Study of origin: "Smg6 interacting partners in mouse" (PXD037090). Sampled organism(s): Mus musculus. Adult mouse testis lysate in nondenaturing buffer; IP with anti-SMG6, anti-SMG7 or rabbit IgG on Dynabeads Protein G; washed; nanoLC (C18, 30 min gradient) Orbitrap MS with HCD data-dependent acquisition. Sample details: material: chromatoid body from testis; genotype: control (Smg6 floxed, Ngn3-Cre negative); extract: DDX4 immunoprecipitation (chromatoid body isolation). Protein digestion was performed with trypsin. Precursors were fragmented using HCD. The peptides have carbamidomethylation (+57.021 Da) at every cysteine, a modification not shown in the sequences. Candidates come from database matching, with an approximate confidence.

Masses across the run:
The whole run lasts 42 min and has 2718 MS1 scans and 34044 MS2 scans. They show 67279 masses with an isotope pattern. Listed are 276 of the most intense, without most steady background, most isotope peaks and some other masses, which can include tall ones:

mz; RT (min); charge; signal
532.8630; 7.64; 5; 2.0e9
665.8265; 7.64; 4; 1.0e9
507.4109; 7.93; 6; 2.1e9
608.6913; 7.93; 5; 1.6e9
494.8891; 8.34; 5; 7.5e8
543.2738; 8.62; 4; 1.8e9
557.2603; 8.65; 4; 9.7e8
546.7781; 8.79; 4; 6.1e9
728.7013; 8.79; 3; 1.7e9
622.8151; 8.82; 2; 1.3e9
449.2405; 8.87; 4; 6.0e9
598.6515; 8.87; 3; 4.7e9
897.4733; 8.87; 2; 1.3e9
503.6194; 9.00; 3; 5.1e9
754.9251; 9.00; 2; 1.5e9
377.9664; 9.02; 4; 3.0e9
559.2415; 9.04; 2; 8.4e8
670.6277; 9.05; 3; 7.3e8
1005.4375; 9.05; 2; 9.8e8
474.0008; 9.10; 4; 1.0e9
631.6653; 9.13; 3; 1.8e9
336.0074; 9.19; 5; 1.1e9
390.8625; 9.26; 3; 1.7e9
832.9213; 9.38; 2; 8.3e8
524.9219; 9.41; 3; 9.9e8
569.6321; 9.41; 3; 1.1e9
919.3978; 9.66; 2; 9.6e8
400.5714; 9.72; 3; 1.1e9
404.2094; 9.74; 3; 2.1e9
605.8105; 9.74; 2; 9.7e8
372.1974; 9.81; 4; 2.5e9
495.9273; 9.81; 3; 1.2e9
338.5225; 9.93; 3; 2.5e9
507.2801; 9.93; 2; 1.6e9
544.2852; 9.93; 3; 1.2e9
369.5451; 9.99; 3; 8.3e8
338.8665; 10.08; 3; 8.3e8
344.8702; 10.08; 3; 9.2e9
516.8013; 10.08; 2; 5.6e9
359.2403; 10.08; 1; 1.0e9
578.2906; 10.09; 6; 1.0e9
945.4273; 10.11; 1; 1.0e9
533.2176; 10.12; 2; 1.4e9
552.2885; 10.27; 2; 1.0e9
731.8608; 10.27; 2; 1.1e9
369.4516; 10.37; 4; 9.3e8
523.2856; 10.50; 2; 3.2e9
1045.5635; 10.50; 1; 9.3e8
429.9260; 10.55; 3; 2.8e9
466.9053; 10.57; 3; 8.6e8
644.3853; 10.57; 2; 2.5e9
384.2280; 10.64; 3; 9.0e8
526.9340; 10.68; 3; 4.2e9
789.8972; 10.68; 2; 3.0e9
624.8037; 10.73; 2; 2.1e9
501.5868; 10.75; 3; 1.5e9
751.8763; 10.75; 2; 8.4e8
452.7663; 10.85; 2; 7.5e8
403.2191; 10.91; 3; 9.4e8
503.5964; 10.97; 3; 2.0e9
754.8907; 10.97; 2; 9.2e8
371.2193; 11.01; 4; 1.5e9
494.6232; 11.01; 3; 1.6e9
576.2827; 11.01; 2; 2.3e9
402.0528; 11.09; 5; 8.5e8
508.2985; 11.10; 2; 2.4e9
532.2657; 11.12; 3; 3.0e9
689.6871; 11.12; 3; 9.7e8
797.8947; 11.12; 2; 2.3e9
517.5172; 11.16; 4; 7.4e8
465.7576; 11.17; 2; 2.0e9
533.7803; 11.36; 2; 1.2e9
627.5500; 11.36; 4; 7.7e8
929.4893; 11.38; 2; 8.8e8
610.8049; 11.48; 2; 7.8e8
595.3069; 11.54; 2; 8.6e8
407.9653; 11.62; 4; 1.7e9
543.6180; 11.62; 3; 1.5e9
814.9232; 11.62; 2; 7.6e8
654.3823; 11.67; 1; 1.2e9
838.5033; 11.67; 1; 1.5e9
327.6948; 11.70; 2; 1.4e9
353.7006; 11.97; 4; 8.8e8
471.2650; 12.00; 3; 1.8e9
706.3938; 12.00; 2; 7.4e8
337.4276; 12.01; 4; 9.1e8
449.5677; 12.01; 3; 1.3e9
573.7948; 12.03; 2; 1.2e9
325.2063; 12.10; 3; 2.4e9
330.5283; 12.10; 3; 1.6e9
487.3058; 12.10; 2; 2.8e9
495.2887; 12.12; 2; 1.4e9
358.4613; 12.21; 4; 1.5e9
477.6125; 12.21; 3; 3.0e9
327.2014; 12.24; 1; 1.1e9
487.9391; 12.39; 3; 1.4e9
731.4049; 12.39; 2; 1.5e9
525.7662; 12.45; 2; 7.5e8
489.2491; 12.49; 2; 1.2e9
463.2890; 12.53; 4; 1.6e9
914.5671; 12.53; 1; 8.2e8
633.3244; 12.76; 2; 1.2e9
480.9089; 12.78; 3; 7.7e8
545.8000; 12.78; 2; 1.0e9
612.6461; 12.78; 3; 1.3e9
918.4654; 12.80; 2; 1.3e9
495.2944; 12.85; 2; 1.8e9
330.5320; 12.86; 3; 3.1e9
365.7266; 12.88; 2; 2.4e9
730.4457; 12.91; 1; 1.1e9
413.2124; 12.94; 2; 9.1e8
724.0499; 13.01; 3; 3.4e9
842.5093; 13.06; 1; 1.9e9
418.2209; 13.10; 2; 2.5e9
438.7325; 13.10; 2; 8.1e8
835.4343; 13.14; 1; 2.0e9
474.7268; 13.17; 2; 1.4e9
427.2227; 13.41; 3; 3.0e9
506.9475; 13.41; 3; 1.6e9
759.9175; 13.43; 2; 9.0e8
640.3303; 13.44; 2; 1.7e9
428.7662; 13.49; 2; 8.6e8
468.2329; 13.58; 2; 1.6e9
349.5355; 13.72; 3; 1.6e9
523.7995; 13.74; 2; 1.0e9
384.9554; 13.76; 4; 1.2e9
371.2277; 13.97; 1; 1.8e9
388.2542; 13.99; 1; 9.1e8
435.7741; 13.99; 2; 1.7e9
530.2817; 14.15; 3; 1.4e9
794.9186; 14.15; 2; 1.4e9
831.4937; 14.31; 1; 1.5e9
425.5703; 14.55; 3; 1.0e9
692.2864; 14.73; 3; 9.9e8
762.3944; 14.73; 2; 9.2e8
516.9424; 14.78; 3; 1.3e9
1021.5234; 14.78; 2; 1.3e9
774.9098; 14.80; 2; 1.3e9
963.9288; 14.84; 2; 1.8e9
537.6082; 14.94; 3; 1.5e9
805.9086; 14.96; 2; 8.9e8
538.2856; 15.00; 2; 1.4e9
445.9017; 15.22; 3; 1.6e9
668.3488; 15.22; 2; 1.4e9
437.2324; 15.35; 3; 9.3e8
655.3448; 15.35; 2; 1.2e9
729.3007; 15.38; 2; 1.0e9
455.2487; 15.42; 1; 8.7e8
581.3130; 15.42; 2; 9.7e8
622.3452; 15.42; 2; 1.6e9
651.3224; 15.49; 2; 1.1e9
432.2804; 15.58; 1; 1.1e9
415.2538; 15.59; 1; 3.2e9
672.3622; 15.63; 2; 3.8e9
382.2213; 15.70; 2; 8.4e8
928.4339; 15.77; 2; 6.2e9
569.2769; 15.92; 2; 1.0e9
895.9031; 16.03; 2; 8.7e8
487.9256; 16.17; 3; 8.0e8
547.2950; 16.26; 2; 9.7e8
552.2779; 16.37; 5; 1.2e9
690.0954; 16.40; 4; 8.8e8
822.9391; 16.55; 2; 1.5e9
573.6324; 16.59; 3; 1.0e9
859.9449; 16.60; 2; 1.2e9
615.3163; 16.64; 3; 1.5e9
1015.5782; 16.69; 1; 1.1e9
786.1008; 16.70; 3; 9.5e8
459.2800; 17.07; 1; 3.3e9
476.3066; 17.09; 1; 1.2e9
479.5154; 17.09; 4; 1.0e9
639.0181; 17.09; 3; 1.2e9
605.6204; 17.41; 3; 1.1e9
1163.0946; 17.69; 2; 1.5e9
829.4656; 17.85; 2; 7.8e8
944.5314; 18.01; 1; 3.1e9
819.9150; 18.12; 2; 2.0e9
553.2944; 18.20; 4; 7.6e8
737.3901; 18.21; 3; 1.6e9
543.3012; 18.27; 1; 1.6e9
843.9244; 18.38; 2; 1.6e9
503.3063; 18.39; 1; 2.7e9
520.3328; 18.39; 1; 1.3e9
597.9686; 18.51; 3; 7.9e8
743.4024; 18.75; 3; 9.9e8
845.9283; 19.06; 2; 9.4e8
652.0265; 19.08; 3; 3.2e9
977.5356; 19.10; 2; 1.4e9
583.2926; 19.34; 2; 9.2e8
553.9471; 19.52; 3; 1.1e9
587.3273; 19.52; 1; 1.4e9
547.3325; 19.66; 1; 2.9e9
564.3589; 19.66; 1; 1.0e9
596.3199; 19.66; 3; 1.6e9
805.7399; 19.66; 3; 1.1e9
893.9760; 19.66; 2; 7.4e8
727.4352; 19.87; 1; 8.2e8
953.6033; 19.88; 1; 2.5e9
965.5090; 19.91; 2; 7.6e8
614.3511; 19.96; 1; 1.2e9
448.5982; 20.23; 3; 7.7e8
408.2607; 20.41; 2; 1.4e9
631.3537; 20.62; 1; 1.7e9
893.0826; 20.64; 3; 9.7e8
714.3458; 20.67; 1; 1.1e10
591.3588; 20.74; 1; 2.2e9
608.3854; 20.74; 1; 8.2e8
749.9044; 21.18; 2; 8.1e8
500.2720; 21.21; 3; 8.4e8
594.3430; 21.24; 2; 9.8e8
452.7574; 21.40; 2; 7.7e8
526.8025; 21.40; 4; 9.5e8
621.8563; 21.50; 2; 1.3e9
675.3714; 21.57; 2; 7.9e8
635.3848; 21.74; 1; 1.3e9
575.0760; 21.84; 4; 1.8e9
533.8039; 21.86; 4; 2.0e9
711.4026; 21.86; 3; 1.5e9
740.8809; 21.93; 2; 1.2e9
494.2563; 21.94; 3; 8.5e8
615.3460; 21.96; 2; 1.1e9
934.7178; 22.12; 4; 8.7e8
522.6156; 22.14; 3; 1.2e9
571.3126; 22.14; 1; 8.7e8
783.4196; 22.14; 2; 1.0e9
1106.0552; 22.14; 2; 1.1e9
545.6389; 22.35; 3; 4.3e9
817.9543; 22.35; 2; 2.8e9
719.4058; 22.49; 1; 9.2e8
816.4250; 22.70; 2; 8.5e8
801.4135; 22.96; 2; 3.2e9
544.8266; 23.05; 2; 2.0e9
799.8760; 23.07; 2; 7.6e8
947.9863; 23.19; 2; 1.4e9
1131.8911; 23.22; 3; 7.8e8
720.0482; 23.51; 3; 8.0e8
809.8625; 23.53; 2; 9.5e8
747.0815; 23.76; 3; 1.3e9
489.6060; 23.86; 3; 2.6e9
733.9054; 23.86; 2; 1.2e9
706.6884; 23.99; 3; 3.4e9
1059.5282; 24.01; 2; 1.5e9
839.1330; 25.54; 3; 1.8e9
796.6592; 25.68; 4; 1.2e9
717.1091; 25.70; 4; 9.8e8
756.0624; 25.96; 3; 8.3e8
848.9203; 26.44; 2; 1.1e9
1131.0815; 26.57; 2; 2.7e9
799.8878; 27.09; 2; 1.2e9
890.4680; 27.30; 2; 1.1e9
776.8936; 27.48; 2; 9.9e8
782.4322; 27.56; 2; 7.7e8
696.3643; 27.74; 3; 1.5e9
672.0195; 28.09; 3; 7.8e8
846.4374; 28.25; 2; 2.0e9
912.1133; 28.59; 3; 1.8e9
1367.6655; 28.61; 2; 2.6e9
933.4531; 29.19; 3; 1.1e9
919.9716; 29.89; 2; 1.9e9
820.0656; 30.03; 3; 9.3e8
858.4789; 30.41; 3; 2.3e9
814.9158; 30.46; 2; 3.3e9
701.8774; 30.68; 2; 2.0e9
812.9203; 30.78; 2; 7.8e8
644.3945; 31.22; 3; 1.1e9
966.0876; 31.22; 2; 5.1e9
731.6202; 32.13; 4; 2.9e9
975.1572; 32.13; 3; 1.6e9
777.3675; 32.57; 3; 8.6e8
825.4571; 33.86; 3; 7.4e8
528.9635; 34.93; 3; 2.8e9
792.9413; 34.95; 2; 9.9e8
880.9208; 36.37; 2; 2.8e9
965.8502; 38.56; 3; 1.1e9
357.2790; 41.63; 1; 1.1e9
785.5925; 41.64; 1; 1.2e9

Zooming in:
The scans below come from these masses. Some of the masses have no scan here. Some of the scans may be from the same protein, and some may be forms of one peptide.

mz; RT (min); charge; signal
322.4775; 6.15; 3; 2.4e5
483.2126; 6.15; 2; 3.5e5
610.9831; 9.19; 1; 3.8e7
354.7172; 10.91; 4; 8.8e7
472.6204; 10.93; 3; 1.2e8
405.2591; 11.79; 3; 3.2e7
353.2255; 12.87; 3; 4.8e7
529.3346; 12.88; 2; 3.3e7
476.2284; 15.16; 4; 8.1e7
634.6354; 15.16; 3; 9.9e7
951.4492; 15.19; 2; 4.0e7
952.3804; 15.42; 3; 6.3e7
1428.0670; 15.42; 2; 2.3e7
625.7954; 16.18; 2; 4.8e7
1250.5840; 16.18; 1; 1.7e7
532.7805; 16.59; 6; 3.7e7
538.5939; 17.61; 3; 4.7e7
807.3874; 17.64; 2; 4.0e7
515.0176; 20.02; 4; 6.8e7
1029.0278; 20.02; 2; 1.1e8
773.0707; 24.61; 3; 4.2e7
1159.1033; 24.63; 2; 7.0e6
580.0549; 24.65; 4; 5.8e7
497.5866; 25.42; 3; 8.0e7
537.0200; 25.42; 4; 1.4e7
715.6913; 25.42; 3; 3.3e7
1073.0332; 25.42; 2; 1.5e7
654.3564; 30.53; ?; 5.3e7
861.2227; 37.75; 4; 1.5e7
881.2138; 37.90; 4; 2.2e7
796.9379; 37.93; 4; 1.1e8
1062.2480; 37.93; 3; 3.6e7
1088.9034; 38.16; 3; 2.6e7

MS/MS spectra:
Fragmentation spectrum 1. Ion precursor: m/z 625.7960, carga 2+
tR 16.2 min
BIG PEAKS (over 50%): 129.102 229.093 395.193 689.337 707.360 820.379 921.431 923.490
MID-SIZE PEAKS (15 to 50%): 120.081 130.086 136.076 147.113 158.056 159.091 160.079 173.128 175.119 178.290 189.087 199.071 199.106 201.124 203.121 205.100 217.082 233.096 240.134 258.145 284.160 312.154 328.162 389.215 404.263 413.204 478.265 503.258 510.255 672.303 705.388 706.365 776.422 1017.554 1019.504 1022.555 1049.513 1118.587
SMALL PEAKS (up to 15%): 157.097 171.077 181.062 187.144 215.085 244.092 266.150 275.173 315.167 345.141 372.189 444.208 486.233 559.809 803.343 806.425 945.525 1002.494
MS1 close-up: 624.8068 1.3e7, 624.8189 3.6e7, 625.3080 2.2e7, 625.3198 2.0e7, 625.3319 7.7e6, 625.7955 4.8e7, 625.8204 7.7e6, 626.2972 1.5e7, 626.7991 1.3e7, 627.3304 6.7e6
Call: ESLTMWNNQK - 99%
Peak assignments: 129.102 y1-18, 130.086 y1-17, 147.113 y1, 159.091 imm W, 189.087 a2, 199.071 b2-18, 217.082 b2, 258.145 y2-17, 275.173 y2, 312.154 b3-18, 372.189 y3-17, 389.215 y3, 413.204 b4-18, 486.233 y4-17, 503.258 y4, 672.303 y5-17, 689.337 y5, 803.343 y6-17, 820.379 y6, 921.431 y7

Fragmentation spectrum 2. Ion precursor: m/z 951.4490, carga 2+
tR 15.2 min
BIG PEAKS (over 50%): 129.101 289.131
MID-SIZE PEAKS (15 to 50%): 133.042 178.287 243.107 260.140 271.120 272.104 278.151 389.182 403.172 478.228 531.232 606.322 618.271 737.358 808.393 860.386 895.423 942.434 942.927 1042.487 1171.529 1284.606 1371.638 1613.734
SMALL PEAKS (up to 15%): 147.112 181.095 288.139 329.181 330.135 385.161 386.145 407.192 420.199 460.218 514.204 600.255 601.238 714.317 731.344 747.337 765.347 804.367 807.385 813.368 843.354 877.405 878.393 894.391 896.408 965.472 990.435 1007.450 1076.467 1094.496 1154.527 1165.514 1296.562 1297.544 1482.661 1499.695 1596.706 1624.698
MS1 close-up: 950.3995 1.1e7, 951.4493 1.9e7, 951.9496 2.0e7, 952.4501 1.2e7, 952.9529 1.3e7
Call: CKNQSLEFSAMKAEMK - 99%
Peak assignments: 129.101 y1-18, 133.042 a1, 147.112 y1, 243.107 NQ internal, 260.140 y2-18, 271.120 b2-18, 272.104 b2-17, 278.151 y2, 289.131 b2, 329.181 QSL internal, 330.135 NQS internal, 385.161 b3-18, 386.145 b3-17, 389.182 y3-18, 403.172 b3, 407.192 y3, 460.218 y4-18, 478.228 y4, 514.204 b4-17, 531.232 b4, 600.255 b5-18, 601.238 b5-17, 606.322 y5, 618.271 b5, 714.317 b6-17, 731.344 b6, 737.358 y6, 804.367 b14-17^2+, 807.385 y14^2+, 808.393 y7, 843.354 b7-17, 860.386 b7, 877.405 y8-18, 878.393 b15^2+, 895.423 y8, 942.434 precursor-18^2+, 942.927 precursor-17^2+, 990.435 b8-17, 1007.450 b8, 1042.487 y9, 1076.467 b9-18, 1094.496 b9, 1154.527 y10-17, 1165.514 b10, 1171.529 y10, 1284.606 y11, 1296.562 b11, 1371.638 y12, 1482.661 y13-17, 1499.695 y13, 1596.706 y14-17, 1613.734 y14, 1624.698 b14

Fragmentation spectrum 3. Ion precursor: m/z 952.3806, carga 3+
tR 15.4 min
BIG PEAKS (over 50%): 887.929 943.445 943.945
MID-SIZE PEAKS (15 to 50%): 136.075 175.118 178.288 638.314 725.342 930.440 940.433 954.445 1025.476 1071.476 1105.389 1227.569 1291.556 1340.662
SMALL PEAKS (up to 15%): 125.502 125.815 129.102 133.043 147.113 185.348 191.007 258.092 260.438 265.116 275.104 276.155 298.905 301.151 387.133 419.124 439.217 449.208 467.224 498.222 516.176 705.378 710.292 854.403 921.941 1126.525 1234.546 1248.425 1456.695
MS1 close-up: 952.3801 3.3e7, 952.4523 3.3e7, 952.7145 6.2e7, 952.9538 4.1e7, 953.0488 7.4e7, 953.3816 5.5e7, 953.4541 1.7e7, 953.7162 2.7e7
Call: GKDPCEEECPGSSMGYMSQSAQYEK - 90%
Peak assignments: 129.102 y1-18, 133.043 imm C(cam), 136.075 imm Y, 147.113 y1, 276.155 y2, 301.151 b3, 387.133 PCE internal, 419.124 CEE internal, 439.217 y3, 516.176 PCEE internal, 638.314 y5, 725.342 y6, 940.433 y8, 1071.476 y9, 1105.389 b9, 1234.546 y10, 1291.556 y11

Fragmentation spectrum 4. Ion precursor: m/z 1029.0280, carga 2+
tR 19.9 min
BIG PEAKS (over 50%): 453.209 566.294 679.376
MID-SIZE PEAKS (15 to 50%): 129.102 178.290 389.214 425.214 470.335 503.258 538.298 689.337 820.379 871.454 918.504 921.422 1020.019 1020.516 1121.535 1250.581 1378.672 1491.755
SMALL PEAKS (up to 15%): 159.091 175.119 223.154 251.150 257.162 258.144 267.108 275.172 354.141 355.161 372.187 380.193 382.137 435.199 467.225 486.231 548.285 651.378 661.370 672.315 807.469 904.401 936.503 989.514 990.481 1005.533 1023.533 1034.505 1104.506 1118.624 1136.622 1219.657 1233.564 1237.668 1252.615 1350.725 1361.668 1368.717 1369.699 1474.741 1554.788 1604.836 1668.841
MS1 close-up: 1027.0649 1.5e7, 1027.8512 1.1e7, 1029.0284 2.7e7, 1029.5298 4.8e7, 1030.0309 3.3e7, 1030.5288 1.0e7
Against scan 1, this peptide measures about 806.46 Da heavier. Shared peaks include scan 1's y2, y3, y4, y5, y6 and y7. Shifted by that mass: that scan's b2 to 1023.533 (b9 here).
Call: VSEHILKESLTMWNNQK - 99%
Peak assignments: 129.102 y1-18, 159.091 imm W, 223.154 HI-28 internal, 251.150 HI internal, 257.162 y2-18, 258.144 y2-17, 267.108 EH internal, 275.172 y2, 354.141 SEH internal, 372.187 y3-17, 380.193 EHI internal, 389.214 y3, 425.214 a4, 435.199 b4-18, 453.209 b4, 467.225 SEHI internal, 486.231 y4-17, 503.258 y4, 538.298 a5, 548.285 b5-18, 566.294 b5, 651.378 a6, 661.370 b6-18, 672.315 y5-17, 679.376 b6, 689.337 y5, 807.469 b7, 820.379 y6, 871.454 y14^2+, 904.401 y7-17, 918.504 b8-18, 921.422 y7, 936.503 b8, 1005.533 b9-18, 1020.019 precursor-18^2+, 1020.516 precursor-17^2+, 1023.533 b9, 1034.505 y8, 1104.506 y9-17, 1118.624 b10-18, 1121.535 y9, 1136.622 b10, 1219.657 b11-18, 1233.564 y10-17, 1237.668 b11, 1250.581 y10, 1350.725 b12-18, 1361.668 y11-17, 1368.717 b12, 1378.672 y11, 1474.741 y12-17, 1491.755 y12, 1554.788 b13, 1604.836 y13, 1668.841 b14

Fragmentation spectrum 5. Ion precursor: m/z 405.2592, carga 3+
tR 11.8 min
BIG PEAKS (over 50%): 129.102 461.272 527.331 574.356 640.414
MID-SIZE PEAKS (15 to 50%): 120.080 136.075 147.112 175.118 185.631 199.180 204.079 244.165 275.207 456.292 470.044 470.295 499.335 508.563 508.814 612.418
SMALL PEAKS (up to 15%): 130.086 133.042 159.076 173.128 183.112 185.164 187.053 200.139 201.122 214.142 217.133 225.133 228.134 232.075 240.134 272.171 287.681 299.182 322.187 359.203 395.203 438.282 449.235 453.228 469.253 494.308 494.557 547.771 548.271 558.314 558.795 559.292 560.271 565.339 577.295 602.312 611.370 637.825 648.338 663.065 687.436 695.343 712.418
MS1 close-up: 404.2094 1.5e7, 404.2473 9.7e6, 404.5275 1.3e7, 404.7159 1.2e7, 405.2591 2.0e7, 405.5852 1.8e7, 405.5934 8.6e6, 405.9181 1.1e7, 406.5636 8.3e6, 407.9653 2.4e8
Call: RLVSALLGEKK - 99%
Peak assignments: 129.102 y1-18, 130.086 y1-17, 147.112 y1, 275.207 y2, 287.681 y5^2+, 438.282 b4-18, 456.292 b4, 461.272 y4, 499.335 a5, 527.331 b5, 574.356 y5, 612.418 a6, 640.414 b6, 687.436 y6

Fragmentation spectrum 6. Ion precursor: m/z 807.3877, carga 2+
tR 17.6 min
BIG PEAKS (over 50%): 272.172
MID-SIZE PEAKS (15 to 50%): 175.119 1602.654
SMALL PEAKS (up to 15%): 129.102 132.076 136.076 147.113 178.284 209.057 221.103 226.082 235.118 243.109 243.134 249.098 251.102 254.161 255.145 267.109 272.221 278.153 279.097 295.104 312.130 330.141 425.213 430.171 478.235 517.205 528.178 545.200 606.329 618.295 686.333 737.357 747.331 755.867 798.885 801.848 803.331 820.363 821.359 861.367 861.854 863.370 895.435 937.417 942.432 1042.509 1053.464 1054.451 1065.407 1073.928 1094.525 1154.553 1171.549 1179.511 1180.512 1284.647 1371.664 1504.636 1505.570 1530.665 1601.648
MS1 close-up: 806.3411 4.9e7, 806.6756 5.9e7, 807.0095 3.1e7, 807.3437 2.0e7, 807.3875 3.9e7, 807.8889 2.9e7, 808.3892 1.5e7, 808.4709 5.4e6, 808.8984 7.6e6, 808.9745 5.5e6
Against scan 2, the neutral mass is about 288.12 Da lighter. Shared peaks include scan 2's y1, y2, y4, y5, y8, y9, y10 and y12. Shifted by that mass: scan 2's b4 to 243.109 (b2 here), b5 to 330.141 (b3 here).
Call: NQSLEFSAMKAEMK - 99%
Peak assignments: 129.102 y1-18, 147.113 y1, 226.082 b2-17, 243.109 b2, 278.153 y2, 312.130 b3-18, 330.141 b3, 425.213 b4-18, 478.235 y4, 606.329 y5, 686.333 y12^2+, 895.435 y8, 1042.509 y9, 1171.549 y10, 1284.647 y11, 1371.664 y12

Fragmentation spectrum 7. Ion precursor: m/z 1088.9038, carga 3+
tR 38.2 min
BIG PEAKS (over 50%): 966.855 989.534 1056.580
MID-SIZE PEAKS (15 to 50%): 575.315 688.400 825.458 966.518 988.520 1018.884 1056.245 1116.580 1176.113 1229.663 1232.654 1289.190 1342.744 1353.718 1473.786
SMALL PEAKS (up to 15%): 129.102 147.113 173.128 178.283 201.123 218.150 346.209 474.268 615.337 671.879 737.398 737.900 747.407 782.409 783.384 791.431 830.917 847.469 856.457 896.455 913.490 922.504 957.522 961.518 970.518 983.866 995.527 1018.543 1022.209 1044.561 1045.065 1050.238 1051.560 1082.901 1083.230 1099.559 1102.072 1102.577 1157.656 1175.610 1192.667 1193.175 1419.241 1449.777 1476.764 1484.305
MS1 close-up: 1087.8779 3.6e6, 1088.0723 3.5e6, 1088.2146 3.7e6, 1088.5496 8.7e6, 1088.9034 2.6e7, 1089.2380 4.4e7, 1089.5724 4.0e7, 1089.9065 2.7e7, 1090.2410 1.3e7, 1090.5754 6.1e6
Call: ISPSTDSLAKDLIVS(ph)ALMLIQYHLTQQAK - 25% or IS(ph)PSTDSLAKDLIVSALMLIQYHLTQQAK - 20% or ISPS(ph)TDSLAKDLIVSALMLIQYHLTQQAK - 20% or ISPSTDS(ph)LAKDLIVSALMLIQYHLTQQAK - 15%
The doubt is over which residue is modified.
Peak assignments (top candidate): 129.102 y1-18, 147.113 y1, 173.128 a2, 201.123 b2, 218.150 y2, 346.209 y3, 474.268 y4, 575.315 y5, 615.337 y10^2+, 671.879 y11^2+, 688.400 y6, 737.398 y12^2+, 737.900 y12^2+ M+1, 783.384 b8-18, 825.458 y7, 830.917 b16-18^2+, 847.469 b17-98^2+, 896.455 b17^2+, 970.518 y8-18, 988.520 y8, 1056.245 precursor-98^3+, 1056.580 precursor-98^3+ M+1, 1082.901 precursor-18^3+, 1083.230 precursor-17^3+, 1099.559 y9-17, 1116.580 y9, 1229.663 y10, 1232.654 y21^2+, 1289.190 y22^2+, 1342.744 y11, 1473.786 y12

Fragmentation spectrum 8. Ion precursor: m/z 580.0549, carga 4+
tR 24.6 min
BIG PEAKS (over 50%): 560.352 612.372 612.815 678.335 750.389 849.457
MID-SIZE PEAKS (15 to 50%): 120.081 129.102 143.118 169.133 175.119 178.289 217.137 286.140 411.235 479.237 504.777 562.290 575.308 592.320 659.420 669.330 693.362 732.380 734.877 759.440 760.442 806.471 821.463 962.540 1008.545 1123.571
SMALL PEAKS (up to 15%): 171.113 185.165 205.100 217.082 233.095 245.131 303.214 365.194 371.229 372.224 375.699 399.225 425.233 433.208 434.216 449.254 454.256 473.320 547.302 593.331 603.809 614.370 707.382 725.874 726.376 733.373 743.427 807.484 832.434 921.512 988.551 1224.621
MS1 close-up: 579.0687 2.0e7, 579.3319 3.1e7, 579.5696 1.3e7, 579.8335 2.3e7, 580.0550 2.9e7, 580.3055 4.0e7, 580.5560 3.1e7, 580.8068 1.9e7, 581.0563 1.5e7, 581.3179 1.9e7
Call: NLHNITGVLMTDSDFVSAVKR - 99%
Peak assignments: 120.081 imm F, 175.119 y1, 205.100 MT-28 internal, 217.082 TD internal, 217.137 LM-28 internal, 233.095 MT internal, 245.131 LM internal, 303.214 y2, 365.194 b3, 371.229 ITGV internal, 375.699 b7^2+, 425.233 b8^2+, 473.320 y4, 479.237 b4, 504.777 y9^2+, 560.352 y5, 562.290 y10^2+, 592.320 b5, 603.809 y11-18^2+, 612.815 y11^2+, 659.420 y6, 669.330 y12-18^2+, 678.335 y12^2+, 693.362 b6, 725.874 y13-18^2+, 726.376 y13-18^2+ M+1, 732.380 b7-18, 734.877 y13^2+, 750.389 b7, 821.463 a8, 832.434 b8-17, 849.457 b8, 921.512 y8, 962.540 b9, 1008.545 y9, 1123.571 y10, 1224.621 y11
Apparently also in the isolation window: GLDLFPPSAIK (2+, m/z 579.33): 171.113 b2, 286.140 b3, 399.225 b4, 612.372 y6, 759.440 y7

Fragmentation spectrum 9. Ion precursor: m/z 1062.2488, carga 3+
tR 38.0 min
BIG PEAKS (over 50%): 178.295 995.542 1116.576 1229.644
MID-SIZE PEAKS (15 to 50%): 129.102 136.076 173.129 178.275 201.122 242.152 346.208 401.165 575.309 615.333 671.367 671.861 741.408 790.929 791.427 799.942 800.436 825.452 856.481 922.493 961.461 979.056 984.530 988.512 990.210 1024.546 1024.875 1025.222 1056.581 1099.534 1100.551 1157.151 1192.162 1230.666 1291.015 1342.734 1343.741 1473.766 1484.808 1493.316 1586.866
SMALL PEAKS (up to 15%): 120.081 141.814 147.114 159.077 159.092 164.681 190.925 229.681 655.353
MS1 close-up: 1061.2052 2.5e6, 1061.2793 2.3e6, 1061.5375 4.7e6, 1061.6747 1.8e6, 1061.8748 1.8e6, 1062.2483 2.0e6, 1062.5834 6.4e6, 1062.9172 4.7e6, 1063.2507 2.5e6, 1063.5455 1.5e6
Call: ISPSTDSLAKDLIVSALMLIQYHLTQQAK - 99%
Peak assignments: 129.102 y1-18, 136.076 imm Y, 147.114 y1, 159.077 SA internal, 173.129 a2, 201.122 b2, 346.208 y3, 401.165 PSTD internal, 575.309 y5, 615.333 y10^2+, 671.367 b13^2+, 790.929 b16-18^2+, 791.427 b16-17^2+, 799.942 b16^2+, 825.452 y7, 856.481 b17^2+, 922.493 y16^2+, 979.056 y17^2+, 988.512 y8, 995.542 y27^3+, 1024.546 y28^3+, 1024.875 y28^3+ M+1, 1056.581 precursor-17^3+, 1099.534 y9-17, 1116.576 y9, 1157.151 y20^2+, 1229.644 y10, 1342.734 y11, 1343.741 y11 M+1, 1473.766 y12, 1586.866 y13

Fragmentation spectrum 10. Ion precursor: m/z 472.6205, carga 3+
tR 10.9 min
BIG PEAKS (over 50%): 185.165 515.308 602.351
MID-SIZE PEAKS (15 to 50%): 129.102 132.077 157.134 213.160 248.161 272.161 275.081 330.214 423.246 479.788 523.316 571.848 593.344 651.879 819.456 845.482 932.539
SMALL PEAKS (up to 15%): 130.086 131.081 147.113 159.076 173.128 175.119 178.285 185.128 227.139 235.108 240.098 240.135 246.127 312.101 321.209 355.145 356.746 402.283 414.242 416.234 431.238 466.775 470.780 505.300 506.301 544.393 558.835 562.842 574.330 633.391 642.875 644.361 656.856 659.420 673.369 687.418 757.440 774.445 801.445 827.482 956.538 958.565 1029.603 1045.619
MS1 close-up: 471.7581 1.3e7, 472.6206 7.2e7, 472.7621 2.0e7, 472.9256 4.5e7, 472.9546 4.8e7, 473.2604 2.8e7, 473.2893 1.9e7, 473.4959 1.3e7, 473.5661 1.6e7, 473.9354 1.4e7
Call: LVSALLGEKKETK - 99%
Peak assignments: 129.102 y1-18, 130.086 y1-17, 131.081 SA-28 internal, 147.113 y1, 157.134 AL-28 internal, 159.076 SA internal, 185.128 AL internal, 185.165 a2, 213.160 b2, 248.161 y2, 272.161 SAL internal, 466.775 y8^2+, 505.300 y4, 523.316 y9^2+, 558.835 y10^2+, 593.344 y11-18^2+, 602.351 y11^2+, 633.391 y5, 642.875 y12-18^2+, 651.879 y12^2+, 801.445 y7-18, 819.456 y7, 932.539 y8, 1045.619 y9
Apparently also in the isolation window: NCLALADDRKLK (3+, m/z 472.93): 275.081 b2, 544.393 y4, 659.420 y5, 774.445 y6, 845.482 y7, 958.565 y8, 1029.603 y9

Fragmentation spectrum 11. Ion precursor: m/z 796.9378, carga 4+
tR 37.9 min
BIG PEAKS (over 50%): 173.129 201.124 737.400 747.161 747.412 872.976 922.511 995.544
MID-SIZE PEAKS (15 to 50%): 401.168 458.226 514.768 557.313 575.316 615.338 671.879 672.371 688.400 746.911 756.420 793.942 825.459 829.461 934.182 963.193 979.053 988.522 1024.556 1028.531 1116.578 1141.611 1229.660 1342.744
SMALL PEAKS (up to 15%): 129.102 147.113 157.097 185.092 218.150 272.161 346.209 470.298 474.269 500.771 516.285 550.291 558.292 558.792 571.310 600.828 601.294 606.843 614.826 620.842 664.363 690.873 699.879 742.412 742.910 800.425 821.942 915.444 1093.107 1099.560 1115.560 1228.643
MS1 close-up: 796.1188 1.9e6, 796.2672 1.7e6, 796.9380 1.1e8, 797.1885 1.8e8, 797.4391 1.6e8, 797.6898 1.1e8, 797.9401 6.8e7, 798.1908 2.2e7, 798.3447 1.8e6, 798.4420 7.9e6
Same neutral mass as scan 9, at another charge and at about the same time. Shared peaks include scan 9's y9, y10, y10^2+, y11, y16^2+, y17^2+, y27^3+ and y28^3+.
Call: ISPSTDSLAKDLIVSALMLIQYHLTQQAK - 99%
Peak assignments: 129.102 y1-18, 147.113 y1, 157.097 SP-28 internal, 173.129 a2, 185.092 SP internal, 201.124 b2, 218.150 y2, 272.161 SLA internal, 346.209 y3, 401.168 PSTD internal, 470.298 KDLI internal, 474.269 y4, 500.771 b10^2+, 558.792 y9^2+, 575.316 y5, 614.826 b12^2+, 615.338 y10^2+, 671.879 y11^2+, 688.400 y6, 737.400 y12^2+, 746.911 y27^4+, 747.161 y27^4+ M+1, 747.412 y27^4+ M+2, 793.942 y13^2+, 825.459 y7, 829.461 y14^2+, 872.976 y15^2+, 922.511 y16^2+, 934.182 y25^3+, 963.193 y26^3+, 979.053 y17^2+, 988.522 y8, 995.544 y27^3+, 1024.556 y28^3+, 1093.107 y19^2+, 1099.560 y9-17, 1115.560 b11, 1116.578 y9, 1228.643 b12, 1229.660 y10, 1342.744 y11

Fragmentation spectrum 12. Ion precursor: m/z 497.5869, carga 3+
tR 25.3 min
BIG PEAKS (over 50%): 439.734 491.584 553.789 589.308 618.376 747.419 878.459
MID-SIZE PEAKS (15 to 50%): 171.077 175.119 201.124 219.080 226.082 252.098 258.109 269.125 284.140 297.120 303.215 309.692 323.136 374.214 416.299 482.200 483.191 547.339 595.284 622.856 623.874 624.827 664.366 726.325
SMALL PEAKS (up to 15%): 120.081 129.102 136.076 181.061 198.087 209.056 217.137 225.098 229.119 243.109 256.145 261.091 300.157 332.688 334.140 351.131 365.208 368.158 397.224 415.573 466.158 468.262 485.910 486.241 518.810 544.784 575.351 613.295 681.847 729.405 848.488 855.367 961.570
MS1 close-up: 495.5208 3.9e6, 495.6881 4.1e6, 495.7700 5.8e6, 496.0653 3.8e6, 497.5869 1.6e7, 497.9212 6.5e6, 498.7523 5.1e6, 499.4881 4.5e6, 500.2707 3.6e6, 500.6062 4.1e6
Call: QNAADIMEAMLKR - 99%
Peak assignments: 175.119 y1, 201.124 DI-28 internal, 225.098 b2-18, 226.082 b2-17, 229.119 DI internal, 243.109 b2, 258.109 AAD internal, 261.091 ME internal, 297.120 b3-17, 300.157 ADI internal, 303.215 y2, 309.692 y5^2+, 365.208 y6-18^2+, 368.158 b4-17, 374.214 y6^2+, 416.299 y3, 439.734 y7^2+, 482.200 b5-18, 491.584 precursor-18^3+, 544.784 y9-18^2+, 547.339 y4, 553.789 y9^2+, 589.308 y10^2+, 595.284 b6-18, 613.295 b6, 618.376 y5, 624.827 y11^2+, 681.847 y12^2+, 726.325 b7-18, 729.405 y6-18, 747.419 y6, 855.367 b8-18, 878.459 y7

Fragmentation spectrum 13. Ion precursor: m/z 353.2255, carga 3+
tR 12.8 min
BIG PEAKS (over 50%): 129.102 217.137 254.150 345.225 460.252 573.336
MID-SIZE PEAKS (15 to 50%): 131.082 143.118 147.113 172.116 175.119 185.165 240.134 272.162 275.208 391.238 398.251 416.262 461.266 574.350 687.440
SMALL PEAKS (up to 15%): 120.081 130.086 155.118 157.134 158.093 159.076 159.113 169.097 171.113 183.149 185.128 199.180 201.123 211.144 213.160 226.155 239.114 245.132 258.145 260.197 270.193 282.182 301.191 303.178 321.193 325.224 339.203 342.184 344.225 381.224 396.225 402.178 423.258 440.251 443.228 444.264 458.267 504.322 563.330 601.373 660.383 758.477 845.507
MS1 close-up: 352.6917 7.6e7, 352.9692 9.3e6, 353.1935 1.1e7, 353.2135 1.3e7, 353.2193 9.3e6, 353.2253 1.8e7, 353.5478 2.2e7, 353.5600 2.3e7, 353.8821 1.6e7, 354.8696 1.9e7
Compared with scan 5, the neutral mass is about 156.10 Da lighter. Recurring here: that scan's y1, y2 and y6.
Call: LVSALLGEKK - 99%
Peak assignments: 129.102 y1-18, 130.086 y1-17, 147.113 y1, 185.165 a2, 213.160 b2, 240.134 VSA-18 internal, 254.150 SAL-18 internal, 258.145 VSA internal, 272.162 SAL internal, 275.208 y2, 282.182 b3-18, 344.225 y6^2+, 423.258 y8^2+, 687.440 y6, 758.477 y7, 845.507 y8

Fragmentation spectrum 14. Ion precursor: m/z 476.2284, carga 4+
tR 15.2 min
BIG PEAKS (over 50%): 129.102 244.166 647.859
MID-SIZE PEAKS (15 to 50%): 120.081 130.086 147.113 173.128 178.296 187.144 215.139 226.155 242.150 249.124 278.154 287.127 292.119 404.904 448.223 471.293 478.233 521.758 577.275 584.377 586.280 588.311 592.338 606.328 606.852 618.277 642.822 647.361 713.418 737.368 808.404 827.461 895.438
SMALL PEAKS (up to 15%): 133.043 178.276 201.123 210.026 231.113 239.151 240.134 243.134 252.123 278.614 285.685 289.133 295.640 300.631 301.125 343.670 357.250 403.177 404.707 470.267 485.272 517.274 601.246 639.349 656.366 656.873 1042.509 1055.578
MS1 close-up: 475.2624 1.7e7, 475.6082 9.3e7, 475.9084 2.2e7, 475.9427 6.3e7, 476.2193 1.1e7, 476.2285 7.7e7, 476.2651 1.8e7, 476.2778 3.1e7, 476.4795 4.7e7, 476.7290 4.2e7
Same neutral mass as scan 2, at another charge and at about the same time. Recurring here: that scan's y1, y2, y4, y5, y6, y7, y8 and y9.
Call: CKNQSLEFSAMKAEMK - 99%
Peak assignments: 120.081 imm F, 129.102 y1-18, 130.086 y1-17, 133.043 a1, 147.113 y1, 278.154 y2, 289.133 b2, 300.631 b5-18^2+, 301.125 b5-17^2+, 403.177 b3, 404.707 y7^2+, 448.223 y8^2+, 478.233 y4, 521.758 y9^2+, 577.275 y10-18^2+, 586.280 y10^2+, 601.246 b5-17, 606.328 y5, 642.822 y11^2+, 737.368 y6, 808.404 y7, 895.438 y8, 1042.509 y9
Apparently also in the isolation window: IQKDINELNLPK (3+, m/z 475.61): 242.150 b2, 244.166 y2, 357.250 y3, 471.293 y4, 485.272 b4, 584.377 y5, 713.418 y6, 827.461 y7, 1055.578 y9

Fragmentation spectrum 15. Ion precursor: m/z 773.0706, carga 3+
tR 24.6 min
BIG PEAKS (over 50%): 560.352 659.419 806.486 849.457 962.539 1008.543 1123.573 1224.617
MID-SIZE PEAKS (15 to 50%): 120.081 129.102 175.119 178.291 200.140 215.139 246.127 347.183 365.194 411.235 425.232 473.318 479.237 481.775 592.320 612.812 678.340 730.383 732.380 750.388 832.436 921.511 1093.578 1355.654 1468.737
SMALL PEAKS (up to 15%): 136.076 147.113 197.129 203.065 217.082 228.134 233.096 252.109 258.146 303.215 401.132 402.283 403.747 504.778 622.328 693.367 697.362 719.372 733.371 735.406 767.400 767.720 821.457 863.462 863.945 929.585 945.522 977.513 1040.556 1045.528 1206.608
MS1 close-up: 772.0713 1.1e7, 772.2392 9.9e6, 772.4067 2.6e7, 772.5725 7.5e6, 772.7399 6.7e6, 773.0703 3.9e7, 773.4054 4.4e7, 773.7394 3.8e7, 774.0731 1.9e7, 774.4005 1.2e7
Same neutral mass as scan 8, in a different charge state and at about the same time. Shared peaks include scan 8's y6, y8, y9, y9^2+, y10, y11, y11^2+ and y12^2+.
Call: NLHNITGVLMTDSDFVSAVKR - 99%
Peak assignments: 120.081 imm F, 175.119 y1, 197.129 IT-18 internal, 200.140 a2, 203.065 DS internal, 215.139 IT internal, 217.082 TD internal, 228.134 b2, 233.096 MT internal, 252.109 HN internal, 258.146 TGV internal, 303.215 y2, 347.183 b6^2+, 365.194 b3, 402.283 y3, 403.747 y7^2+, 425.232 b8^2+, 473.318 y4, 479.237 b4, 481.775 b9^2+, 504.778 y9^2+, 560.352 y5, 592.320 b5, 612.812 y11^2+, 659.419 y6, 678.340 y12^2+, 693.367 b6, 697.362 y19^3+, 732.380 b7-18, 733.371 b7-17, 750.388 b7, 767.400 precursor-17^3+, 806.486 y7, 821.457 a8, 832.436 b8-17, 849.457 b8, 921.511 y8, 945.522 b9-17, 962.539 b9, 1008.543 y9, 1045.528 y19^2+, 1093.578 b10, 1123.573 y10, 1206.608 y11-18, 1224.617 y11, 1355.654 y12, 1468.737 y13

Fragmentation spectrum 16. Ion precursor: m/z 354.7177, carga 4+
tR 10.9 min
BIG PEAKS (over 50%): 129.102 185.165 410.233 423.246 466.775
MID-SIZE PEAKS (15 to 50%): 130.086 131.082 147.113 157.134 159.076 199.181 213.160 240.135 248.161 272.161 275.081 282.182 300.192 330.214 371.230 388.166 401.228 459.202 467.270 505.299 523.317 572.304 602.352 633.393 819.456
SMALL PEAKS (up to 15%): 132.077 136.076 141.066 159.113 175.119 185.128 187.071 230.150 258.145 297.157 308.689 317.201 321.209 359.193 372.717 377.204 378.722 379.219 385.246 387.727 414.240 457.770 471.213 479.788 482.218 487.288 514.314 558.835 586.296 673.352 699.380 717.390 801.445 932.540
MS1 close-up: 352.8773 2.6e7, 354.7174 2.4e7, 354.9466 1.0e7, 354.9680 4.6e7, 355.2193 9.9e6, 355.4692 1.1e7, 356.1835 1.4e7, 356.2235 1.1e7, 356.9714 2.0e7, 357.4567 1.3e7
The same neutral mass as scan 10, in a different charge state and at about the same time. Recurring here: that scan's y4, y5, y7, y8, y8^2+, y9^2+, y10^2+ and y11^2+.
Call: LVSALLGEKKETK - 99%
Peak assignments: 129.102 y1-18, 130.086 y1-17, 131.082 SA-28 internal, 141.066 SA-18 internal, 147.113 y1, 157.134 AL-28 internal, 159.076 SA internal, 185.128 AL internal, 185.165 a2, 187.071 GE internal, 213.160 b2, 230.150 y2-18, 240.135 EK-18 internal, 248.161 y2, 258.145 EK internal, 272.161 SAL internal, 282.182 b3-18, 300.192 b3, 308.689 y5-17^2+, 317.201 y5^2+, 359.193 y3-18, 371.230 b4, 372.717 y6-18^2+, 377.204 y3, 385.246 SALL internal, 401.228 y7-18^2+, 410.233 y7^2+, 457.770 y8-18^2+, 466.775 y8^2+, 487.288 y4-18, 505.299 y4, 514.314 y9-18^2+, 523.317 y9^2+, 558.835 y10^2+, 602.352 y11^2+, 633.393 y5, 801.445 y7-18, 819.456 y7, 932.540 y8

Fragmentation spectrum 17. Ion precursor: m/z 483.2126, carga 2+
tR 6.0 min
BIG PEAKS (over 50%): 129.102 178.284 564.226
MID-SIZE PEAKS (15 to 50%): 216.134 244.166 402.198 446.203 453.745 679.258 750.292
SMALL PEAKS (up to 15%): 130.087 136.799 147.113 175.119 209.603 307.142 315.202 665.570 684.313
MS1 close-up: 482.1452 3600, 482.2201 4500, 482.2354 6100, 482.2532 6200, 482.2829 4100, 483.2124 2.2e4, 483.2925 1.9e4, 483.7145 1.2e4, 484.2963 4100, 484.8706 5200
Call: SKADPCCK - 99%
Peak assignments: 129.102 y1-18, 130.087 y1-17, 147.113 y1, 216.134 b2, 307.142 y2, 402.198 b4, 564.226 y4, 679.258 y5, 750.292 y6

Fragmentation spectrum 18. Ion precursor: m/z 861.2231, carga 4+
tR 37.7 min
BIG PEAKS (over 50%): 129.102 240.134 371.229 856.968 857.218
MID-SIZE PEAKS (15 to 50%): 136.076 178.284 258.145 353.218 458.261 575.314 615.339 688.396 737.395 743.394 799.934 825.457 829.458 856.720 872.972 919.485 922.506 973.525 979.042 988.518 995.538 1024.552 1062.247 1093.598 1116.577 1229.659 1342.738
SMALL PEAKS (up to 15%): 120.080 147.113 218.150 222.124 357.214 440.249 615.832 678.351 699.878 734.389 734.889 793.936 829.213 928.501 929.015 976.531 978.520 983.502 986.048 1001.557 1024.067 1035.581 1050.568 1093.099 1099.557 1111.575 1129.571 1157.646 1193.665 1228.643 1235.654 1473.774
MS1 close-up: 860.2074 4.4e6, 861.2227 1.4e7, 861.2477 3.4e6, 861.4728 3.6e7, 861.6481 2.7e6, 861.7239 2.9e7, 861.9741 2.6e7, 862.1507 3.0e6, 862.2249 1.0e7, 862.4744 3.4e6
Relative to scan 9, the neutral mass is about 257.14 Da heavier. Recurring here: that scan's y10, y10^2+, y11, y12, y16^2+, y17^2+, y27^3+ and y28^3+. Moved by the same mass, divided by the ion's charge: that scan's b2 to 458.261 (b4 here), b13^2+ to 799.934 (b15^2+ here), b16^2+ to 928.501 (b18^2+ here).
Call: EKISPSTDSLAKDLIVSALMLIQYHLTQQAK - 99%
Peak assignments: 129.102 y1-18, 136.076 imm Y, 147.113 y1, 218.150 y2, 240.134 b2-18, 258.145 b2, 353.218 b3-18, 357.214 KDL internal, 371.229 b3, 440.249 b4-18, 458.261 b4, 575.314 y5, 615.339 y10^2+, 688.396 y6, 734.389 b14-18^2+, 734.889 b14-18^2+ M+1, 737.395 y12^2+, 743.394 b7, 793.936 y13^2+, 799.934 b15^2+, 825.457 y7, 829.458 y14^2+, 856.720 precursor-18^4+, 856.968 precursor-17^4+, 857.218 precursor-17^4+ M+1, 872.972 y15^2+, 922.506 y16^2+, 928.501 b18^2+, 976.531 b19-17^2+, 979.042 y17^2+, 988.518 y8, 995.538 y27^3+, 1024.552 y28^3+, 1035.581 y18^2+, 1050.568 b20^2+, 1062.247 y29^3+, 1093.099 y19^2+, 1093.598 y19^2+ M+1, 1099.557 y9-17, 1116.577 y9, 1129.571 b11, 1229.659 y10, 1342.738 y11, 1473.774 y12

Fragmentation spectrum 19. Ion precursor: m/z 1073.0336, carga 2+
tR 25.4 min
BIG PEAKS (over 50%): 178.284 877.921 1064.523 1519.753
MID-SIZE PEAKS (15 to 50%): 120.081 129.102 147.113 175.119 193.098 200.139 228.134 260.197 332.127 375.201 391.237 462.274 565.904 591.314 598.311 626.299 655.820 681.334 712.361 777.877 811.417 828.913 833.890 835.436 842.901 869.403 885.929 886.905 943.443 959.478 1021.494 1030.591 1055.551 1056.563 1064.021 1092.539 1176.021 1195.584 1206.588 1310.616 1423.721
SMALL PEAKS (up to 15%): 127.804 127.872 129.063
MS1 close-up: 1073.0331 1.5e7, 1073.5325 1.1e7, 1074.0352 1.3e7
Call: NLFNHGKQNAADIMEAMLK - 99%
Peak assignments: 120.081 imm F, 129.102 y1-18, 147.113 y1, 200.139 a2, 228.134 b2, 260.197 y2, 332.127 MEA internal, 375.201 b3, 391.237 y3, 462.274 y4, 591.314 y5, 598.311 b11^2+, 626.299 b5, 655.820 b12^2+, 712.361 b13^2+, 777.877 b14^2+, 811.417 b7, 828.913 y15^2+, 833.890 b15-17^2+, 835.436 y7, 869.403 b16-17^2+, 877.921 b16^2+, 885.929 y16^2+, 943.443 b17^2+, 959.478 y17^2+, 1021.494 y9, 1064.021 precursor-18^2+, 1064.523 precursor-17^2+, 1092.539 y10, 1195.584 b11, 1206.588 y11, 1310.616 b12, 1423.721 b13, 1519.753 y14

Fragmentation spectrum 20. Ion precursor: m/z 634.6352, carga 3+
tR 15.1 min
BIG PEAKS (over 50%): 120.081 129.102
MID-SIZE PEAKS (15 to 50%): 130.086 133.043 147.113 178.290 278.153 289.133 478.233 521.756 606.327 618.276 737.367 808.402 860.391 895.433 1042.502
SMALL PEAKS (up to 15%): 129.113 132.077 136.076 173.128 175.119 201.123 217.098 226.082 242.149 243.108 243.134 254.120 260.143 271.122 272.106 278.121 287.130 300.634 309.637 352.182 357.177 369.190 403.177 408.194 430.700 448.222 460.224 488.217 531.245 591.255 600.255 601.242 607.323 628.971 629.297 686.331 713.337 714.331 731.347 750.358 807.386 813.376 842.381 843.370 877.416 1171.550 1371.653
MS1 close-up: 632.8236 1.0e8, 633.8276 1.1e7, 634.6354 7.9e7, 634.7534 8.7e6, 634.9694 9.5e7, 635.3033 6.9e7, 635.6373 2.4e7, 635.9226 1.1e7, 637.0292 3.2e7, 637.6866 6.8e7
The same neutral mass as scan 2, at another charge and at about the same time. Recurring here: scan 2's y5, y6, y7, y8, y9, y10, y12 and y14^2+.
Call: CKNQSLEFSAMKAEMK - 99%
Peak assignments: 120.081 imm F, 129.102 y1-18, 130.086 y1-17, 133.043 a1, 147.113 y1, 173.128 SL-28 internal, 201.123 SL internal, 243.108 NQ internal, 243.134 LE internal, 260.143 y2-18, 271.122 b2-18, 272.106 b2-17, 278.153 y2, 289.133 b2, 300.634 b5-18^2+, 309.637 b5^2+, 357.177 b6-18^2+, 369.190 y6^2+, 403.177 b3, 430.700 b7^2+, 448.222 y8^2+, 460.224 y4-18, 478.233 y4, 521.756 y9^2+, 600.255 b5-18, 601.242 b5-17, 606.327 y5, 618.276 b5, 686.331 y12^2+, 713.337 b6-18, 714.331 b6-17, 731.347 b6, 737.367 y6, 750.358 y13^2+, 807.386 y14^2+, 808.402 y7, 842.381 b7-18, 843.370 b7-17, 860.391 b7, 877.416 y8-18, 895.433 y8, 1042.502 y9, 1171.550 y10, 1371.653 y12

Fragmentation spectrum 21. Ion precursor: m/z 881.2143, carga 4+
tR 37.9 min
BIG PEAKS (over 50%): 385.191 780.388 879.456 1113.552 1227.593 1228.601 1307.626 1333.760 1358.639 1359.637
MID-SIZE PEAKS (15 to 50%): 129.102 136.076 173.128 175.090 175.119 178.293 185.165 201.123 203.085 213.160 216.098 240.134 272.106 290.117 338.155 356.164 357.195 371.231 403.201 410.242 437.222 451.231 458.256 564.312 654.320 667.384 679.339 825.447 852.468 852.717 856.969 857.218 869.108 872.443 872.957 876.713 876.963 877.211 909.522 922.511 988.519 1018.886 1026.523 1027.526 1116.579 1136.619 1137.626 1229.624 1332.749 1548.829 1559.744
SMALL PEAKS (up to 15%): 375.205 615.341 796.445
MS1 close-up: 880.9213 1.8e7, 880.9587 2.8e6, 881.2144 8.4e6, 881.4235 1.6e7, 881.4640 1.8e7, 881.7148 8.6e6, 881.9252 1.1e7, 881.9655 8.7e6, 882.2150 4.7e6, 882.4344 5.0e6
Call: EKISPS(ph)TDSLAKDLIVSALMLIQYHLTQQAK - 20% or EKIS(ph)PSTDSLAKDLIVSALMLIQYHLTQQAK - 20% or EKISPSTDS(ph)LAKDLIVSALMLIQYHLTQQAK - 15%
The doubt is over which residue is modified.
Peak assignments (top candidate): 129.102 y1-18, 136.076 imm Y, 201.123 y2-17, 240.134 b2-18, 371.231 b3, 458.256 b4, 615.341 y10^2+, 825.447 y7, 876.713 precursor-18^4+, 876.963 precursor-17^4+, 877.211 precursor-17^4+ M+1, 922.511 y16^2+, 988.519 y8, 1116.579 y9

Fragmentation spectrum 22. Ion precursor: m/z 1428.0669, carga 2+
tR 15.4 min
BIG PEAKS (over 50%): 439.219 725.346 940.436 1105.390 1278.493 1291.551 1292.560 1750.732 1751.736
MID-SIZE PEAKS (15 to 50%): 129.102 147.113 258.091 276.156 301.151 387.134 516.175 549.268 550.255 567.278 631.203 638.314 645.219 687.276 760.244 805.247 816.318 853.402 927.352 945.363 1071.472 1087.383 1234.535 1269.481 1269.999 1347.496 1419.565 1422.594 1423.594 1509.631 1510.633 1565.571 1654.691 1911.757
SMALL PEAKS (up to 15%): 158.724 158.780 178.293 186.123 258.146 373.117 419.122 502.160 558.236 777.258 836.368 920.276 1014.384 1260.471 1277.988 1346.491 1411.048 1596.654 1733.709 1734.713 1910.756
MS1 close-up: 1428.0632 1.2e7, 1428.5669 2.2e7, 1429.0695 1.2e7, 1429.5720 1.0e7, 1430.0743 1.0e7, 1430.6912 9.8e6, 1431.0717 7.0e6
The same neutral mass as scan 3, at another charge and at about the same time. Recurring here: that scan's y2, y3, y5, y6, y8, y9, y10 and y11.
Call: GKDPCEEECPGSSMGYMSQSAQYEK - 99%
Peak assignments: 129.102 y1-18, 147.113 y1, 186.123 b2, 258.091 PC internal, 258.146 y2-18, 276.156 y2, 301.151 b3, 373.117 DPC internal, 387.134 PCE internal, 419.122 CEE internal, 439.219 y3, 502.160 DPCE internal, 516.175 PCEE internal, 549.268 y4-18, 550.255 y4-17, 558.236 b5, 567.278 y4, 638.314 y5, 645.219 PCEEE internal, 687.276 b6, 725.346 y6, 805.247 PCEEEC internal, 816.318 b7, 836.368 y7-17, 853.402 y7, 927.352 b8-18, 940.436 y8, 945.363 b8, 1071.472 y9, 1087.383 b9-18, 1105.390 b9, 1234.535 y10, 1269.481 y22-17^2+, 1277.988 y22^2+, 1291.551 y11, 1292.560 y11 M+1, 1346.491 b12, 1347.496 b12 M+1, 1419.565 precursor-17^2+, 1422.594 y12, 1423.594 y12 M+1, 1509.631 y13, 1510.633 y13 M+1, 1596.654 y14, 1733.709 y16-17, 1734.713 y16-17 M+1, 1750.732 y16, 1751.736 y16 M+1, 1910.756 y17

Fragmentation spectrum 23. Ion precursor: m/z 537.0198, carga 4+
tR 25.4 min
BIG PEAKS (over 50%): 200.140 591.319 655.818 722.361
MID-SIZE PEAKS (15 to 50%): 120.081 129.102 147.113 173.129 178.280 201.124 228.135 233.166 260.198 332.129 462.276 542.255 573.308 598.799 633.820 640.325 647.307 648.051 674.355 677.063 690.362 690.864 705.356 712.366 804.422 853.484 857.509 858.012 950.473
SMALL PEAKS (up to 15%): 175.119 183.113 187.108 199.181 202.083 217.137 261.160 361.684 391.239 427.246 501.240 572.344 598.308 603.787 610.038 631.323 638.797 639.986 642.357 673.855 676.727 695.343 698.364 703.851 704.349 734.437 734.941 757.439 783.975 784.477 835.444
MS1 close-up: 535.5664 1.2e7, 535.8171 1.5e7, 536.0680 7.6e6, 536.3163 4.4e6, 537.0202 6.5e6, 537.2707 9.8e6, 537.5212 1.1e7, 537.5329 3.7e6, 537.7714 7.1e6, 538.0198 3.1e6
Same neutral mass as scan 19, at another charge and at about the same time. The peaks in common include that scan's b12^2+, b13^2+, y1, y2, y3, y4, y5 and y7.
Call: NLFNHGKQNAADIMEAMLK - 99%
Peak assignments: 120.081 imm F, 129.102 y1-18, 147.113 y1, 200.140 a2, 228.135 b2, 233.166 LF-28 internal, 260.198 y2, 261.160 LF internal, 332.129 MEA internal, 361.684 y6^2+, 391.239 y3, 462.276 y4, 573.308 y5-18, 591.319 y5, 598.308 b11^2+, 639.986 y17^3+, 640.325 y17^3+ M+1, 647.307 b12-17^2+, 655.818 b12^2+, 703.851 b13-17^2+, 704.349 y6-18, 712.366 b13^2+, 722.361 y6, 835.444 y7, 950.473 y8

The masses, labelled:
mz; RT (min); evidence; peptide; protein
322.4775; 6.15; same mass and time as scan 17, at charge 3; SKADPCCK; Akap4
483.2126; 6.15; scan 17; SKADPCCK; Akap4
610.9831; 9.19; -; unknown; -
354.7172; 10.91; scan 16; LVSALLGEKKETK; Akap4
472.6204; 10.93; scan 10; LVSALLGEKKETK; Akap4
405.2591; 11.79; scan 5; RLVSALLGEKK; Akap4
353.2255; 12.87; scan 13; LVSALLGEKK; Akap4
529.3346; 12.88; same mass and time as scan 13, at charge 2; LVSALLGEKK; Akap4
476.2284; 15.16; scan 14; CKNQSLEFSAMKAEMK; Akap4
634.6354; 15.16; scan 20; CKNQSLEFSAMKAEMK; Akap4
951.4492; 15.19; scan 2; CKNQSLEFSAMKAEMK; Akap4
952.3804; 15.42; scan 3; GKDPCEEECPGSSMGYMSQSAQYEK; Akap4
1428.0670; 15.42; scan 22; GKDPCEEECPGSSMGYMSQSAQYEK; Akap4
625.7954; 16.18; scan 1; ESLTMWNNQK; Akap4
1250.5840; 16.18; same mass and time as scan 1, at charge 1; ESLTMWNNQK; Akap4
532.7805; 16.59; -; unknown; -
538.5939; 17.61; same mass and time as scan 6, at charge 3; NQSLEFSAMKAEMK; Akap4
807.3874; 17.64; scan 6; NQSLEFSAMKAEMK; Akap4
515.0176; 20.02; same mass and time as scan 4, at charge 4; VSEHILKESLTMWNNQK; Akap4
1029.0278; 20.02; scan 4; VSEHILKESLTMWNNQK; Akap4
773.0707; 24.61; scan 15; NLHNITGVLMTDSDFVSAVKR; Akap4
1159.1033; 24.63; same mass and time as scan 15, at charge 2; NLHNITGVLMTDSDFVSAVKR; Akap4
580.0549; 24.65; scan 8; NLHNITGVLMTDSDFVSAVKR; Akap4
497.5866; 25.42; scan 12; QNAADIMEAMLKR; Akap4
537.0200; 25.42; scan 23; NLFNHGKQNAADIMEAMLK; Akap4
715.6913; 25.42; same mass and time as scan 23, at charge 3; NLFNHGKQNAADIMEAMLK; Akap4
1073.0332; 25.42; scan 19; NLFNHGKQNAADIMEAMLK; Akap4
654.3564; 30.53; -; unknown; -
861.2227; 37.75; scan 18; EKISPSTDSLAKDLIVSALMLIQYHLTQQAK; Akap4
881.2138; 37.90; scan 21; EKISPS(ph)TDSLAKDLIVSALMLIQYHLTQQAK (only a guess); Akap4, if the peptide is right
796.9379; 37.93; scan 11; ISPSTDSLAKDLIVSALMLIQYHLTQQAK; Akap4
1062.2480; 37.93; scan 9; ISPSTDSLAKDLIVSALMLIQYHLTQQAK; Akap4
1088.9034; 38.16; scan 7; ISPSTDSLAKDLIVS(ph)ALMLIQYHLTQQAK (only a guess); Akap4, if the peptide is right

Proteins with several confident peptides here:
- Scans 1, 2, 3, 4, 5, 6, 8, 9, 10, 11, 12, 13, 14, 15, 16, 17, 18, 19, 20, 22 and 23: 14 peptides of A-kinase anchor protein 4 (Akap4, Q60662). These scans cover residues 388-441, 459-474, 481-488, 496-512 and 533-588 of its 849 residues. Scans 7 and 21 may belong here too.